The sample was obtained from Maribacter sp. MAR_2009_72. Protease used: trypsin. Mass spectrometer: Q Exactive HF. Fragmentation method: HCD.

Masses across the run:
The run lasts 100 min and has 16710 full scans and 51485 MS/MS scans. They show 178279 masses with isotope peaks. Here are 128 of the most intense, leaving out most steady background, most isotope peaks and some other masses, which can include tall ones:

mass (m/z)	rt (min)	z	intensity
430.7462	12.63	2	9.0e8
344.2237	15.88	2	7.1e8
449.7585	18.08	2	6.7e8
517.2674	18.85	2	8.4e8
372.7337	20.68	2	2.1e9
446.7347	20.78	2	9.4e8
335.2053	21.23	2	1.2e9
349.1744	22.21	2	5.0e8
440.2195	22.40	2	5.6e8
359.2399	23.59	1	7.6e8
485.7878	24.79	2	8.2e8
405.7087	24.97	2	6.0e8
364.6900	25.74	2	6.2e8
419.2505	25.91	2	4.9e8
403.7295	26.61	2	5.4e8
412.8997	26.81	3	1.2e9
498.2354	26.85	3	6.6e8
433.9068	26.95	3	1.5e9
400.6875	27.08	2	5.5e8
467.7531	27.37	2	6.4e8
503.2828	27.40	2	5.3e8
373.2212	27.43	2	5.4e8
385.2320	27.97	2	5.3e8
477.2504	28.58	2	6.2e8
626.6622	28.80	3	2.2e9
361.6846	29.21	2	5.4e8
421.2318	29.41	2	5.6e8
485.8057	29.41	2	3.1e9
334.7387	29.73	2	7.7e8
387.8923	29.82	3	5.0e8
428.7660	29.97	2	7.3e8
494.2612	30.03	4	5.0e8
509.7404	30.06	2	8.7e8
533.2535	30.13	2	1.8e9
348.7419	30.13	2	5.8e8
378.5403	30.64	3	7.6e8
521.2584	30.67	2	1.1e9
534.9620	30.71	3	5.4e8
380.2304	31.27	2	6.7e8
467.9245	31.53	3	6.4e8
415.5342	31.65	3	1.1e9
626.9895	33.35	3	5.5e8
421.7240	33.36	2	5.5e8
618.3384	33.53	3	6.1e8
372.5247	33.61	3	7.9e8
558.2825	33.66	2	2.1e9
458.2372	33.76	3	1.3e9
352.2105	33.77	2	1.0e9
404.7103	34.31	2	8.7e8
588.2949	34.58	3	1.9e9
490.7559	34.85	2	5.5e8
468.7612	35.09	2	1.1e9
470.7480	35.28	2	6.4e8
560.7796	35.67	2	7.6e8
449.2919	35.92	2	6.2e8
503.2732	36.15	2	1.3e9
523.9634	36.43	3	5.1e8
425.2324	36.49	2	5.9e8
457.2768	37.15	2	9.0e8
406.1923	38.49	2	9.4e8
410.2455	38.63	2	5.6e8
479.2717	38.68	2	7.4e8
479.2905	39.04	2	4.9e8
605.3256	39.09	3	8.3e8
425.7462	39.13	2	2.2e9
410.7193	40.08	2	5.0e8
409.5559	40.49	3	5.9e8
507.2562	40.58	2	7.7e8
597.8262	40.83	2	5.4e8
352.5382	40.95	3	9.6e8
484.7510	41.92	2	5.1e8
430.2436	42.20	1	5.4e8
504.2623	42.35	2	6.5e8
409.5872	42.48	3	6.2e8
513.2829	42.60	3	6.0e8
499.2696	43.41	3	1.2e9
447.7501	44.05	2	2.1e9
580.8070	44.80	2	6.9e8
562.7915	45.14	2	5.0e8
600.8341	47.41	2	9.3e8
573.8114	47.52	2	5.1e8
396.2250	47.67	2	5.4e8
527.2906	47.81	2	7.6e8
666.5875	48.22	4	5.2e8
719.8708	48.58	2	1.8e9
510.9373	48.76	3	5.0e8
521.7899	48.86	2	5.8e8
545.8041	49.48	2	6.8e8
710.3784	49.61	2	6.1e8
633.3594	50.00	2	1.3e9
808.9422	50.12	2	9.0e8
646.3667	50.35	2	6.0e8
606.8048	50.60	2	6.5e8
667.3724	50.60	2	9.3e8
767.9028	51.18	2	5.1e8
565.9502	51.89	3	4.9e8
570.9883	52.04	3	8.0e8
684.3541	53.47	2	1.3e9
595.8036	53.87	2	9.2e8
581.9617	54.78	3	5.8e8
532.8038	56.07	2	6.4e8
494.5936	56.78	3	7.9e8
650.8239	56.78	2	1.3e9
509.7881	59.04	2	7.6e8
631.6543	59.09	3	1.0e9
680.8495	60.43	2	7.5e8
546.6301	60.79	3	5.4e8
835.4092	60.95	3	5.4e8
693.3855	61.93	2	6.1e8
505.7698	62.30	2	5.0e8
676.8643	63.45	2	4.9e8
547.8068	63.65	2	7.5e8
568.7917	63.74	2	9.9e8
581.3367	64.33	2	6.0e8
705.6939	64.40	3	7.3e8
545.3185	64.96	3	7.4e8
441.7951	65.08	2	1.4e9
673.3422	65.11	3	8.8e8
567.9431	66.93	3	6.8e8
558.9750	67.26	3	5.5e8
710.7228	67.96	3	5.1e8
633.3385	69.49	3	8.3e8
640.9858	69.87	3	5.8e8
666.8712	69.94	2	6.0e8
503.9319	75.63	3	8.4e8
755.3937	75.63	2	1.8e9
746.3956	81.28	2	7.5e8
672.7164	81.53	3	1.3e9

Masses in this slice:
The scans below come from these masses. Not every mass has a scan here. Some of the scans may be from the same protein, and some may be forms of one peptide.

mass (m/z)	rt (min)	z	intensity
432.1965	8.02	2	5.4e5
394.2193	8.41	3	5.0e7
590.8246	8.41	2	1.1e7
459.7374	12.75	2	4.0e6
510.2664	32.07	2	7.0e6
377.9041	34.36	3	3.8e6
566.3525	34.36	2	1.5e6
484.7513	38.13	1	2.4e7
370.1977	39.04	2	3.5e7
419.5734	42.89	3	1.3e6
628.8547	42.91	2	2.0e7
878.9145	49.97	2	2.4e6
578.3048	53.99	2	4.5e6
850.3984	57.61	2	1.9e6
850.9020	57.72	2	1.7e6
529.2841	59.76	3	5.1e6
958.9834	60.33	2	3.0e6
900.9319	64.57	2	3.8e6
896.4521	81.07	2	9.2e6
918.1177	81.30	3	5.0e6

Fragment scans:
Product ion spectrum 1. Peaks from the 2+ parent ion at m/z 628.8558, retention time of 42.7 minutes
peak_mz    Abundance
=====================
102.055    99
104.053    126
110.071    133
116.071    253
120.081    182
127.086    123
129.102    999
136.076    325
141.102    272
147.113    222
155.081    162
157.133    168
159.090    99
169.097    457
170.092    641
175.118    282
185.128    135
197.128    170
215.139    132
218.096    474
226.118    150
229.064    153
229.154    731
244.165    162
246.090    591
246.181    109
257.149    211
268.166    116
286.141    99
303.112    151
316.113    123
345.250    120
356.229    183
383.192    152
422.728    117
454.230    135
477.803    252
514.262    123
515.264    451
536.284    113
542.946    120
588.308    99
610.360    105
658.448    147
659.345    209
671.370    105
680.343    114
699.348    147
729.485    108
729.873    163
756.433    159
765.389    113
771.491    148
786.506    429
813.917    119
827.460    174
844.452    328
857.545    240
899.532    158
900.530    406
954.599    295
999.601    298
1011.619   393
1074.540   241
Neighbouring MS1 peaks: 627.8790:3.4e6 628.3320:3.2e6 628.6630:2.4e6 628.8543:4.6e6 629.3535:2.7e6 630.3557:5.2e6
Peak assignments:
M immonium 104.053
y1-18 129.102
y1 147.113
a2 218.096
GPA internal 226.118
b2-17 229.064
y2-17 229.154
b2 246.090
y2 246.181
b3 303.112
y3 345.250
y10^2+ 477.803
y6 658.448
y7 729.485
y8 786.506
y9 857.545
y10 954.599
y11 1011.619
Putative peptide: NMGPAGATLVVVK - 0.99

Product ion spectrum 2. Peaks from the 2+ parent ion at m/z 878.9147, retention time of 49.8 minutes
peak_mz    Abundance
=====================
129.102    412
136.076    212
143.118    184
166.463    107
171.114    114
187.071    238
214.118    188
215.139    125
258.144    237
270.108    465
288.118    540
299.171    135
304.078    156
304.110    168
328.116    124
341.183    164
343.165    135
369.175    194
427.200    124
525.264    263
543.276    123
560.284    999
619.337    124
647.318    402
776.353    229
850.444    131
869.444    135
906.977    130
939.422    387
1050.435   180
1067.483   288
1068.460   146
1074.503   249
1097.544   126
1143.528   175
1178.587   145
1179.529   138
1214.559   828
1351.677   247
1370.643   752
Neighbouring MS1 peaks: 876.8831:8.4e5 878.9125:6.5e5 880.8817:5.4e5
Peak assignments:
y1-18 129.102
Y immonium 136.076
b2 187.071
y2-17 258.144
b3-18 270.108
b3 288.118
b4-18 369.175
b6-18 525.264
b6 543.276
y5 560.284
y6 647.318
y7 776.353
y8 939.422
y9 1067.483
b11-18 1179.529
y10 1214.559
y12 1370.643
Putative peptide: GETVGVFQYESPGMQK - 0.99
Source protein: DNA polymerase III subunit alpha (SAMN05192545_2984, A0ABY0UUE2, Maribacter dokdonensis)

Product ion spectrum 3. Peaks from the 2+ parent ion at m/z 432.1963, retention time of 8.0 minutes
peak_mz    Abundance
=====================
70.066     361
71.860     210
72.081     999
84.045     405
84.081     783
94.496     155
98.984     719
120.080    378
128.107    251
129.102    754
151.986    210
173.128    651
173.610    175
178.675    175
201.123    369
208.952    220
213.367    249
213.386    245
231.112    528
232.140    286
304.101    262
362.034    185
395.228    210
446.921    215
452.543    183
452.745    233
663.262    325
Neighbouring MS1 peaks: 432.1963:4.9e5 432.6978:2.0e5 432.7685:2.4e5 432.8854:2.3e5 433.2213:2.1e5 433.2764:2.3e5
Peak assignments: no assignments
Putative peptide: unassigned

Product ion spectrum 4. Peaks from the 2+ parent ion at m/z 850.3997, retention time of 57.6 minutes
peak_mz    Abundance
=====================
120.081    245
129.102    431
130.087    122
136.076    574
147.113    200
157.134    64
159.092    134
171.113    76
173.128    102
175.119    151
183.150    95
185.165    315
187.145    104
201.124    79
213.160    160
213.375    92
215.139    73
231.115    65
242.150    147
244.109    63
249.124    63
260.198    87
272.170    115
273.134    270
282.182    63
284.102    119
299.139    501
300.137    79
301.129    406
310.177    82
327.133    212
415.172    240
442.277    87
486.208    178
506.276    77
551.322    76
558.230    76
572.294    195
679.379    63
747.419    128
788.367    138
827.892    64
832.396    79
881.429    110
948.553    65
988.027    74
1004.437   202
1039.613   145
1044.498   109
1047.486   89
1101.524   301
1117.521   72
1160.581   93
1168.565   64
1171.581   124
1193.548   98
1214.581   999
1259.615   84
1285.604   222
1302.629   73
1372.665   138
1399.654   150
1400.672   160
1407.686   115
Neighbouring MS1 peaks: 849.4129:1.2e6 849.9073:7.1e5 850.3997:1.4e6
Peak assignments:
W immonium 159.092
y1 175.119
y2 272.170
a2 273.134
API internal 282.182
b2-17 284.102
b2 301.129
b3 415.172
b4 486.208
y4 572.294
y6 788.367
y8 1004.437
y9 1117.521
y10 1214.581
y11 1285.604
y12 1399.654
Putative peptide: NWNAPITDTDNWPR - 0.90
Source protein: DNA polymerase III subunit alpha (SAMN05192545_2984, A0ABY0UUE2, Maribacter dokdonensis)

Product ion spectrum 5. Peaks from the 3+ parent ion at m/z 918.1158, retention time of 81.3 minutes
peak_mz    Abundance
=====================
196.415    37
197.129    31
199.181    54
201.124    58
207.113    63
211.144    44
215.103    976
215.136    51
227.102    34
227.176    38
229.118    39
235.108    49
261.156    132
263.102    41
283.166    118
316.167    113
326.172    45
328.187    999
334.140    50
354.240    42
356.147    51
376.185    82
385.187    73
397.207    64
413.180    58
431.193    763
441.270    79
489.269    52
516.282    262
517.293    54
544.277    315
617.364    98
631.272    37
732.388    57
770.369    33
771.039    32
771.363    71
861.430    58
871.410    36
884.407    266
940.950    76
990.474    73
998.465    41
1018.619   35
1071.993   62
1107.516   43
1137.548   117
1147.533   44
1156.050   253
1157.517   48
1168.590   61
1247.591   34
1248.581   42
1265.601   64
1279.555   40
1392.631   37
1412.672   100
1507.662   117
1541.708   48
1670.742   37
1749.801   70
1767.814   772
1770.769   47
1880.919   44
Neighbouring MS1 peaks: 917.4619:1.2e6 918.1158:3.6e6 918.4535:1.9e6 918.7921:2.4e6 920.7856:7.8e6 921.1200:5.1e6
Peak assignments:
LL-28 internal 199.181
DI-28 internal 201.124
LP internal 211.144
b2 215.103
PE internal 227.102
LL internal 227.176
DI internal 229.118
FD-28 internal 235.108
y3 261.156
FD internal 263.102
PAF internal 316.167
DIP internal 326.172
b3 328.187
AFD internal 334.140
PEE internal 356.147
y4 376.185
PAFD internal 431.193
b4 441.270
y5 489.269
PAFDI internal 544.277
y6 617.364
PEEFQ internal 631.272
y7 732.388
y13^2+ 771.363
y8 861.430
y15^2+ 884.407
y16^2+ 940.950
y9 990.474
y17^2+ 998.465
y18^2+ 1071.993
y19^2+ 1107.516
y10 1137.548
y20-17^2+ 1147.533
y20^2+ 1156.050
y11-18 1247.591
y11-17 1248.581
y11 1265.601
y12 1412.672
y13 1541.708
y14 1670.742
y15-18 1749.801
y15 1767.814
y16 1880.919
Putative peptide: DVLLPAFDIPEEFQFEEDKLDGGK as its M+1 isotope - 0.99
Source protein: DNA polymerase III subunit alpha (SAMN05192545_2984, A0ABY0UUE2, Maribacter dokdonensis)

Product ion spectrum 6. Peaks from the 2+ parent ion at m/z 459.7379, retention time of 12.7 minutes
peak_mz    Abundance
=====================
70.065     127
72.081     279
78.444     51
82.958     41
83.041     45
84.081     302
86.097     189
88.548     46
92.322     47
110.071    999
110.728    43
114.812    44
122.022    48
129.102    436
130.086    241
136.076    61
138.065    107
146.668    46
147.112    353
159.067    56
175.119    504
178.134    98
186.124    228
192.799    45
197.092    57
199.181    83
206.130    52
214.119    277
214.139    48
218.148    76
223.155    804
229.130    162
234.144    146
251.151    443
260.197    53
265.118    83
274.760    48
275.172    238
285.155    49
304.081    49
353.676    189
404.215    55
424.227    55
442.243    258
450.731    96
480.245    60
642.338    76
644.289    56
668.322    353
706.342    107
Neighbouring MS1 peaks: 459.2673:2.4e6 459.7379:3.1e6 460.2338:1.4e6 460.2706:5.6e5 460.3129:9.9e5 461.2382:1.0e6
Peak assignments:
K-17 immonium 84.081
L/I immonium 86.097
H immonium 110.071
y1-18 129.102
y1-17 130.086
Y immonium 136.076
y1 147.112
y2 218.148
a2 223.155
b2 251.151
TY internal 265.118
y3 275.172
y4 404.215
prec-18^2+ 450.731
y6 668.322
Putative peptide: HITYEGAK - 0.99
Source protein: DNA polymerase III subunit alpha (SAMN05192545_2984, A0ABY0UUE2, Maribacter dokdonensis)

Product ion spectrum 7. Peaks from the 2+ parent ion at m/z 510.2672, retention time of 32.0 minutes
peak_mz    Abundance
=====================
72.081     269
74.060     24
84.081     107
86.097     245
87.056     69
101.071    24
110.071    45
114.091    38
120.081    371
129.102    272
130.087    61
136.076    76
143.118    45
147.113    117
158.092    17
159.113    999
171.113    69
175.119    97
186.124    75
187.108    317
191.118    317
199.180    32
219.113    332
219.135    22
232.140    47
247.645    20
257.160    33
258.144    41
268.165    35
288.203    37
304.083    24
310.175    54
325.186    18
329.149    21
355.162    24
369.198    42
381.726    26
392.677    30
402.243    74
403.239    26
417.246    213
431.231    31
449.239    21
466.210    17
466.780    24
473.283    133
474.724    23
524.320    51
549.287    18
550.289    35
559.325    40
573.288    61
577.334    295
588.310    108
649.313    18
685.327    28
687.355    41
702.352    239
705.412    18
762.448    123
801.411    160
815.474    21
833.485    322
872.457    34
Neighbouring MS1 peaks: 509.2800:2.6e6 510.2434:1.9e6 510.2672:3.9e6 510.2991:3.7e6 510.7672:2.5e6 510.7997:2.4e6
Peak assignments:
V immonium 72.081
N immonium 87.056
F immonium 120.081
y1-17 158.092
y1 175.119
a2 191.118
b2 219.113
y2-17 257.160
y4 402.243
y5 473.283
y6 588.310
y7-17 685.327
y7 702.352
y9 872.457
Putative peptide: FAVNDAGAVR - 0.99
Source protein: DNA polymerase III subunit alpha (SAMN05192545_2984, A0ABY0UUE2, Maribacter dokdonensis)

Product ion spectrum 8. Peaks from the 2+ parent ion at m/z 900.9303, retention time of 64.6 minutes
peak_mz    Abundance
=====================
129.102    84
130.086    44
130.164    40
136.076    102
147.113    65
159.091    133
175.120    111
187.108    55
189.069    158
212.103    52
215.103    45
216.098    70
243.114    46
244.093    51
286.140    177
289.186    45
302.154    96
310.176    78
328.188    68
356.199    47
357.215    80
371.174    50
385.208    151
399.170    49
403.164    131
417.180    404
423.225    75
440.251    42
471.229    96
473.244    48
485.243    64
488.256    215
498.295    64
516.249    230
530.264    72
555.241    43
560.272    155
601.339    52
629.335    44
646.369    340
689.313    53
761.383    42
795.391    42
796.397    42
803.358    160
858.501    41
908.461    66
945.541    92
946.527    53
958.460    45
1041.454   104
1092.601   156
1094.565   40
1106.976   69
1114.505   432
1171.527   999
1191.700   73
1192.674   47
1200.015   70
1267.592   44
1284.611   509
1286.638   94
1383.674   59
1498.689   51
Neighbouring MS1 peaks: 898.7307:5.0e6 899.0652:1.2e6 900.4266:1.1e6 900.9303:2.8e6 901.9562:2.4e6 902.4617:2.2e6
Peak assignments:
y1-18 129.102
y1-17 130.086
Y immonium 136.076
y1 147.113
DV-28 internal 187.108
b2 189.069
DV internal 215.103
NE-28 internal 216.098
NE internal 244.093
GLD internal 286.140
b3 302.154
y2 310.176
LDV internal 328.188
GLDV internal 385.208
b4-18 399.170
b4 417.180
y3 473.244
a5 488.256
b5 516.249
PDVNE internal 555.241
y4 560.272
a6 601.339
b6 629.335
y5 689.313
y6 803.358
y9 1114.505
y10 1171.527
y11-17 1267.592
y11 1284.611
y12 1383.674
Putative peptide: MGLDVLGPDVNESYYK as its M+1 isotope - 0.99
Source protein: DNA polymerase III subunit alpha (SAMN05192545_2984, A0ABY0UUE2, Maribacter dokdonensis)

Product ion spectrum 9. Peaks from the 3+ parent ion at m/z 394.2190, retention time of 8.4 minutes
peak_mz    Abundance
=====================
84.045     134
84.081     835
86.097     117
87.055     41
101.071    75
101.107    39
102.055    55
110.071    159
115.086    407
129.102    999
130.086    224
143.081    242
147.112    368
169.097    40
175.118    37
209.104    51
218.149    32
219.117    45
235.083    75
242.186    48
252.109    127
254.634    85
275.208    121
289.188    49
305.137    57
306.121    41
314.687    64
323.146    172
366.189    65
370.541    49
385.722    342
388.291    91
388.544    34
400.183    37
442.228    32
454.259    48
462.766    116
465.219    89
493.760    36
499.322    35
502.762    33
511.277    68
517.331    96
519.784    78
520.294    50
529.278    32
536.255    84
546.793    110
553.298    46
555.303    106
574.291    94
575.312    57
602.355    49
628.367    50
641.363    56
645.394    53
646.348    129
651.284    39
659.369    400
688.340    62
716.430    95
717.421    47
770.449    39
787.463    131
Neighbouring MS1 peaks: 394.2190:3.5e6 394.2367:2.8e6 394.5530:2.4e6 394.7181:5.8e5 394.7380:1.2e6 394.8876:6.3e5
Peak assignments:
E-18 immonium 84.045
K-17 immonium 84.081
L/I immonium 86.097
N immonium 87.055
Q immonium 101.071
K immonium 101.107
E immonium 102.055
H immonium 110.071
a2 115.086
y1-18 129.102
y1-17 130.086
b2 143.081
y1 147.112
HA internal 209.104
LK internal 242.186
NH internal 252.109
y2 275.208
y5-17^2+ 314.687
ANH internal 323.146
y10^3+ 370.541
y7-17^2+ 385.722
y3 388.291
prec-17^3+ 388.544
AAQE internal 400.183
AQEL internal 442.228
y8-17^2+ 454.259
y8^2+ 462.766
b5 465.219
y4-18 499.322
y9-17^2+ 511.277
y4 517.331
y9^2+ 519.784
b6 536.255
y10-17^2+ 546.793
y10^2+ 555.303
y5-17 628.367
y5 645.394
y6 716.430
y7-17 770.449
y7 787.463
Putative peptide: AANHAAQELKK - 0.99

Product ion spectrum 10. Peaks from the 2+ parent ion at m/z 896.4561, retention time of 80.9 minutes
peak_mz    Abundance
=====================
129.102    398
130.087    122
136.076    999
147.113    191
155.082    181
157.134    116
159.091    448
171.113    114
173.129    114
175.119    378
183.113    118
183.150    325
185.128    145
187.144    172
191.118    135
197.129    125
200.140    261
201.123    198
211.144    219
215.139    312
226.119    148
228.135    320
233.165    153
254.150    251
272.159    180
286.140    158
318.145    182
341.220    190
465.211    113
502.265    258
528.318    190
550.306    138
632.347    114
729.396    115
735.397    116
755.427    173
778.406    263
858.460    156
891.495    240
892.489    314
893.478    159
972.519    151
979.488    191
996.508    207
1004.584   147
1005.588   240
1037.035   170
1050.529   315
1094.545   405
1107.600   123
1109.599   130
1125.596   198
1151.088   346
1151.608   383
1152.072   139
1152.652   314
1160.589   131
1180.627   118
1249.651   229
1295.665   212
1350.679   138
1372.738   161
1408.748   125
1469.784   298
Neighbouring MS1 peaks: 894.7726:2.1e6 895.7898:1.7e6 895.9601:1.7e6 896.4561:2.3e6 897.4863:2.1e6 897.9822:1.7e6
Peak assignments:
Y immonium 136.076
y1 175.119
y4 550.306
y6 778.406
y7 891.495
y8 1004.584
y8 isotope 1005.588
Putative peptide: TGYPGYFLIVEDFIR as its M+2 isotope - 0.55
Source protein: DNA polymerase III subunit alpha (SAMN05192545_2984, A0ABY0UUE2, Maribacter dokdonensis), if the peptide is right

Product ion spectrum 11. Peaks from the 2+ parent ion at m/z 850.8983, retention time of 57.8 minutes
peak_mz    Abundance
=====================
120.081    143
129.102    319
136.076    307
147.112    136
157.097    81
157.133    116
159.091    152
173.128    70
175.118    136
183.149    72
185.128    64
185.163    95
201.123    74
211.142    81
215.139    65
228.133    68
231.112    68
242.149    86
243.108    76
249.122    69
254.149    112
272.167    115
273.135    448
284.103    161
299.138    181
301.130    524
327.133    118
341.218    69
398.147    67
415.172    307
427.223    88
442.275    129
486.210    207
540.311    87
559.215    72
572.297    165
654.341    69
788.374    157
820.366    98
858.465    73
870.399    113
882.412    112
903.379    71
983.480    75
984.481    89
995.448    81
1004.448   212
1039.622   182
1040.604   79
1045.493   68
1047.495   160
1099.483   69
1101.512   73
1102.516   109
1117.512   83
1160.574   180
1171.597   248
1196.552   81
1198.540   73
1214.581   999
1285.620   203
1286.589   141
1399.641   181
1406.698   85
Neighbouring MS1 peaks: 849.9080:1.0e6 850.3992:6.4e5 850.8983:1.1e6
Peak assignments:
W immonium 159.091
y1 175.118
PI-28 internal 183.149
PI internal 211.142
IT internal 215.139
y2 272.167
a2 273.135
b2-17 284.103
b2 301.130
b3-17 398.147
b3 415.172
b4 486.210
y4 572.297
y6 788.374
y7 903.379
b9-18 995.448
y8 1004.448
y9 1117.512
y10-18 1196.552
y10 1214.581
y11 1285.620
y12 1399.641
Putative peptide: NWNAPITDTDNWPR as its M+1 isotope - 0.99
Source protein: DNA polymerase III subunit alpha (SAMN05192545_2984, A0ABY0UUE2, Maribacter dokdonensis)

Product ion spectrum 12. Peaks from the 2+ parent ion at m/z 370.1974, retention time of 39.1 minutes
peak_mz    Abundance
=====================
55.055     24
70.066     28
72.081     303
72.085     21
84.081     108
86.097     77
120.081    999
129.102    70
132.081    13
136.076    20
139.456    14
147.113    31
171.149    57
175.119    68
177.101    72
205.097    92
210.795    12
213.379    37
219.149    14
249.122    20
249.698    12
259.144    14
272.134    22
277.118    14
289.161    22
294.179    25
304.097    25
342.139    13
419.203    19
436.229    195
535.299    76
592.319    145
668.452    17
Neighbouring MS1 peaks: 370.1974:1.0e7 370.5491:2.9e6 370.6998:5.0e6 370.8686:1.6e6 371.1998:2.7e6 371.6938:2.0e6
Peak assignments: no assignments
Putative peptide: no reliable match

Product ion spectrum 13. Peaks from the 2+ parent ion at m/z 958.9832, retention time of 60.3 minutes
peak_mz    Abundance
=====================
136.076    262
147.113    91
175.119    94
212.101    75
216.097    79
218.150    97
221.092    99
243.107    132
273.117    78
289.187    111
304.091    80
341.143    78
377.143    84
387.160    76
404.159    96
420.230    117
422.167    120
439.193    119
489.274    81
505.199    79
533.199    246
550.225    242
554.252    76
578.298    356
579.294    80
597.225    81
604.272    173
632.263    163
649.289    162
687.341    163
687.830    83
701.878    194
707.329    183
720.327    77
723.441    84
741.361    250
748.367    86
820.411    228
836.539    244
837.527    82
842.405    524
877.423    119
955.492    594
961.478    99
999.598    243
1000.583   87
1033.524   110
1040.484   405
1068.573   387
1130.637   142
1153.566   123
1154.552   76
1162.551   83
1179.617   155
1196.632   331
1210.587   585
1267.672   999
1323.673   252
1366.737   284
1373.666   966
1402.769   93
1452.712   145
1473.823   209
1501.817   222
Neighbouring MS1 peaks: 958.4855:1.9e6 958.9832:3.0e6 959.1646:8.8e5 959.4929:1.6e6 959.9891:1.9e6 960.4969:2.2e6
Peak assignments:
Y immonium 136.076
y1 147.113
y2 218.150
b2 221.092
NQ internal 243.107
y3 289.187
GSNQ internal 387.160
b4-18 404.159
y4 420.230
b4 422.167
b5-17 533.199
b5 550.225
y6 578.298
b6-17 632.263
b6 649.289
b7 720.327
y7 741.361
y8 842.405
y9 955.492
b9 961.478
y10 1068.573
y11-17 1179.617
y11 1196.632
y12 1267.672
y13 1366.737
Putative peptide: YGSNQVAQIITYGTMAAK as its M+1 isotope - 0.99
Source protein: DNA polymerase III subunit alpha (SAMN05192545_2984, A0ABY0UUE2, Maribacter dokdonensis)

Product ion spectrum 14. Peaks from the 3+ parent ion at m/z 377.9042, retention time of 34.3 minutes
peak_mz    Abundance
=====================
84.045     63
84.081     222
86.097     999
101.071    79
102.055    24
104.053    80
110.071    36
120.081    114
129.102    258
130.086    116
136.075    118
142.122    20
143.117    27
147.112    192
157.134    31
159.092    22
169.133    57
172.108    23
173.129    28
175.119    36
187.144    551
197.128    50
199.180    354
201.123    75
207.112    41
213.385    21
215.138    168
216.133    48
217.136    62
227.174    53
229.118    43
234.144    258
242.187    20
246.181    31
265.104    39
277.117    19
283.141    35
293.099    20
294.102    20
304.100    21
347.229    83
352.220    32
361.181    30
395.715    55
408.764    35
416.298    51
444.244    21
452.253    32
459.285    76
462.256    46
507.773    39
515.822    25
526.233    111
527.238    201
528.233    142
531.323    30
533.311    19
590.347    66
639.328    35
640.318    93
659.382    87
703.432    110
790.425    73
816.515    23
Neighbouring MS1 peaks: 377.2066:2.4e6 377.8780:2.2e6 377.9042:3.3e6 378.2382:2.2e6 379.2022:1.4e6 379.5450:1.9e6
Peak assignments:
K-17 immonium 84.081
L/I immonium 86.097
y1-18 129.102
y1-17 130.086
y1 147.112
TV-28 internal 173.129
a2 187.144
b2-18 197.128
LI-28 internal 199.180
TV internal 201.123
b2 215.138
LI internal 227.174
IK internal 242.187
y2 246.181
y3 347.229
y6^2+ 352.220
y7^2+ 408.764
y4-18 444.244
y8^2+ 459.285
y4 462.256
y9^2+ 515.822
y5 590.347
y6 703.432
y7 816.515
Putative peptide: TLTLIKDTVK - 0.99
Source protein: DNA polymerase III subunit alpha (SAMN05192545_2984, A0ABY0UUE2, Maribacter dokdonensis)
Likely co-fragmented peptide: VEIMQDLRK (3+), giving b2 229.118, y3 416.298, y4 531.323, y5 659.382, y6 790.425

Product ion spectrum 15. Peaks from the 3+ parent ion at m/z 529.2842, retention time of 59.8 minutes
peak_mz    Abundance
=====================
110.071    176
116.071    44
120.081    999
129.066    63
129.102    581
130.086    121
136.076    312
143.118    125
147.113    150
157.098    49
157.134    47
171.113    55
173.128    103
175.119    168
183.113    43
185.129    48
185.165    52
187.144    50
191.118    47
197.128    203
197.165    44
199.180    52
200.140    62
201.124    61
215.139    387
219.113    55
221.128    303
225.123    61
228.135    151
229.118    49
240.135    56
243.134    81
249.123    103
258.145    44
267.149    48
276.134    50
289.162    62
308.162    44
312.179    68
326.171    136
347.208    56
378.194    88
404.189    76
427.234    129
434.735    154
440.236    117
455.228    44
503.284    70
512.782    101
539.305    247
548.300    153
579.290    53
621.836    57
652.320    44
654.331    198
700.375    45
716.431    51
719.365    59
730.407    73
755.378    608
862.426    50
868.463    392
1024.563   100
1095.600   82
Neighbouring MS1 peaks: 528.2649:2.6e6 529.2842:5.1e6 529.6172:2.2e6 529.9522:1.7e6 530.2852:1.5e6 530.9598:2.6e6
Peak assignments:
H immonium 110.071
F immonium 120.081
AG internal 129.066
GV-28 internal 129.102
GV internal 157.098
y1 175.119
FA-28 internal 191.118
VQ-28 internal 200.140
a2 215.139
FA internal 219.113
TF-28 internal 221.128
b2-18 225.123
VQ internal 228.135
b2 243.134
TF internal 249.123
FAG internal 276.134
y2 312.179
b3-18 326.171
y6^2+ 378.194
y7^2+ 434.735
y3 440.236
y9^2+ 512.782
y4 539.305
y10^2+ 548.300
y11^2+ 621.836
y5 654.331
b7-18 700.375
y6 755.378
y7 868.463
y9 1024.563
y10 1095.600
Putative peptide: ELTFAGVITDVQHR - 0.99
Source protein: DNA polymerase III subunit alpha (SAMN05192545_2984, A0ABY0UUE2, Maribacter dokdonensis)

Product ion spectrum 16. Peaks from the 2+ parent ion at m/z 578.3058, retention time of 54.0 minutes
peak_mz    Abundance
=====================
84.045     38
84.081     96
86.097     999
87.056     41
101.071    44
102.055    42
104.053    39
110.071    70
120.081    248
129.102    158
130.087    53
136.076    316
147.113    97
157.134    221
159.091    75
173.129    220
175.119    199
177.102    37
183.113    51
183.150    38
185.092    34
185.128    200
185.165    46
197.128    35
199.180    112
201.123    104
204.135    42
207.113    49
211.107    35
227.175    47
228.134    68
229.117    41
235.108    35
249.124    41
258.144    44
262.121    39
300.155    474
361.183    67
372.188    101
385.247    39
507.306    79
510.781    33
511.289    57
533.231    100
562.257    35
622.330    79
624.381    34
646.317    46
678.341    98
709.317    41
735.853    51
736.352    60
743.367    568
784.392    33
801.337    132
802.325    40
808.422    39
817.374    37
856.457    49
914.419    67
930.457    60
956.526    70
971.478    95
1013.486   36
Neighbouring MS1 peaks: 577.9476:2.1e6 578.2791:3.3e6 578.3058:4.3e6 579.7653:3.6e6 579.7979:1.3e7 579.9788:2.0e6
Peak assignments:
L/I immonium 86.097
a2 157.134
y1 175.119
b2 185.128
LD-28 internal 201.123
LD internal 229.117
b3 300.155
y3 361.183
y7^2+ 372.188
y5 533.231
y6 646.317
y7 743.367
y8 856.457
y9 971.478
Putative peptide: ALDLPLGDADR - 0.99
Source protein: DNA polymerase III subunit alpha (SAMN05192545_2984, A0ABY0UUE2, Maribacter dokdonensis)

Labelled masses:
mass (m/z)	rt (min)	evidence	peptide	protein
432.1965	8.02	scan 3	no label	-
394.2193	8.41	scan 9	AANHAAQELKK	-
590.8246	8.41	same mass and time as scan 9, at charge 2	AANHAAQELKK	-
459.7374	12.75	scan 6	HITYEGAK	DNA polymerase III subunit alpha (A0ABY0UUE2)
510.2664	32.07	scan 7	FAVNDAGAVR	DNA polymerase III subunit alpha (A0ABY0UUE2)
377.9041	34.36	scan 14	TLTLIKDTVK	DNA polymerase III subunit alpha (A0ABY0UUE2)
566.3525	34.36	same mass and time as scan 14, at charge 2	TLTLIKDTVK	DNA polymerase III subunit alpha (A0ABY0UUE2)
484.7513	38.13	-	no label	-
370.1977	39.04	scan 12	no label	-
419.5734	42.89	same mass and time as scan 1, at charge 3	NMGPAGATLVVVK	-
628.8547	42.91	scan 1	NMGPAGATLVVVK	-
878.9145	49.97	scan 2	GETVGVFQYESPGMQK	DNA polymerase III subunit alpha (A0ABY0UUE2)
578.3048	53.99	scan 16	ALDLPLGDADR	DNA polymerase III subunit alpha (A0ABY0UUE2)
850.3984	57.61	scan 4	NWNAPITDTDNWPR	DNA polymerase III subunit alpha (A0ABY0UUE2)
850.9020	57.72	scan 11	NWNAPITDTDNWPR as its M+1 isotope	DNA polymerase III subunit alpha (A0ABY0UUE2)
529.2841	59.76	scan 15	ELTFAGVITDVQHR	DNA polymerase III subunit alpha (A0ABY0UUE2)
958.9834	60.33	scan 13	YGSNQVAQIITYGTMAAK as its M+1 isotope	DNA polymerase III subunit alpha (A0ABY0UUE2)
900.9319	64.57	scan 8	MGLDVLGPDVNESYYK as its M+1 isotope	DNA polymerase III subunit alpha (A0ABY0UUE2)
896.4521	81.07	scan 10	TGYPGYFLIVEDFIR as its M+2 isotope (uncertain)	DNA polymerase III subunit alpha (A0ABY0UUE2), if the peptide is right
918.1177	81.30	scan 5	DVLLPAFDIPEEFQFEEDKLDGGK as its M+1 isotope	DNA polymerase III subunit alpha (A0ABY0UUE2)

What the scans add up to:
- Scans 2, 4, 5, 6, 7, 8, 11, 13, 14, 15 and 16: 10 peptides of DNA polymerase III subunit alpha (SAMN05192545_2984, A0ABY0UUE2, Maribacter dokdonensis). These scans cover residues 15-28, 577-600, 609-616, 727-744, 753-763, 880-889, 918-933, 1115-1140 and 1309-1322 of its 1478 residues. Scan 10 may belong here too.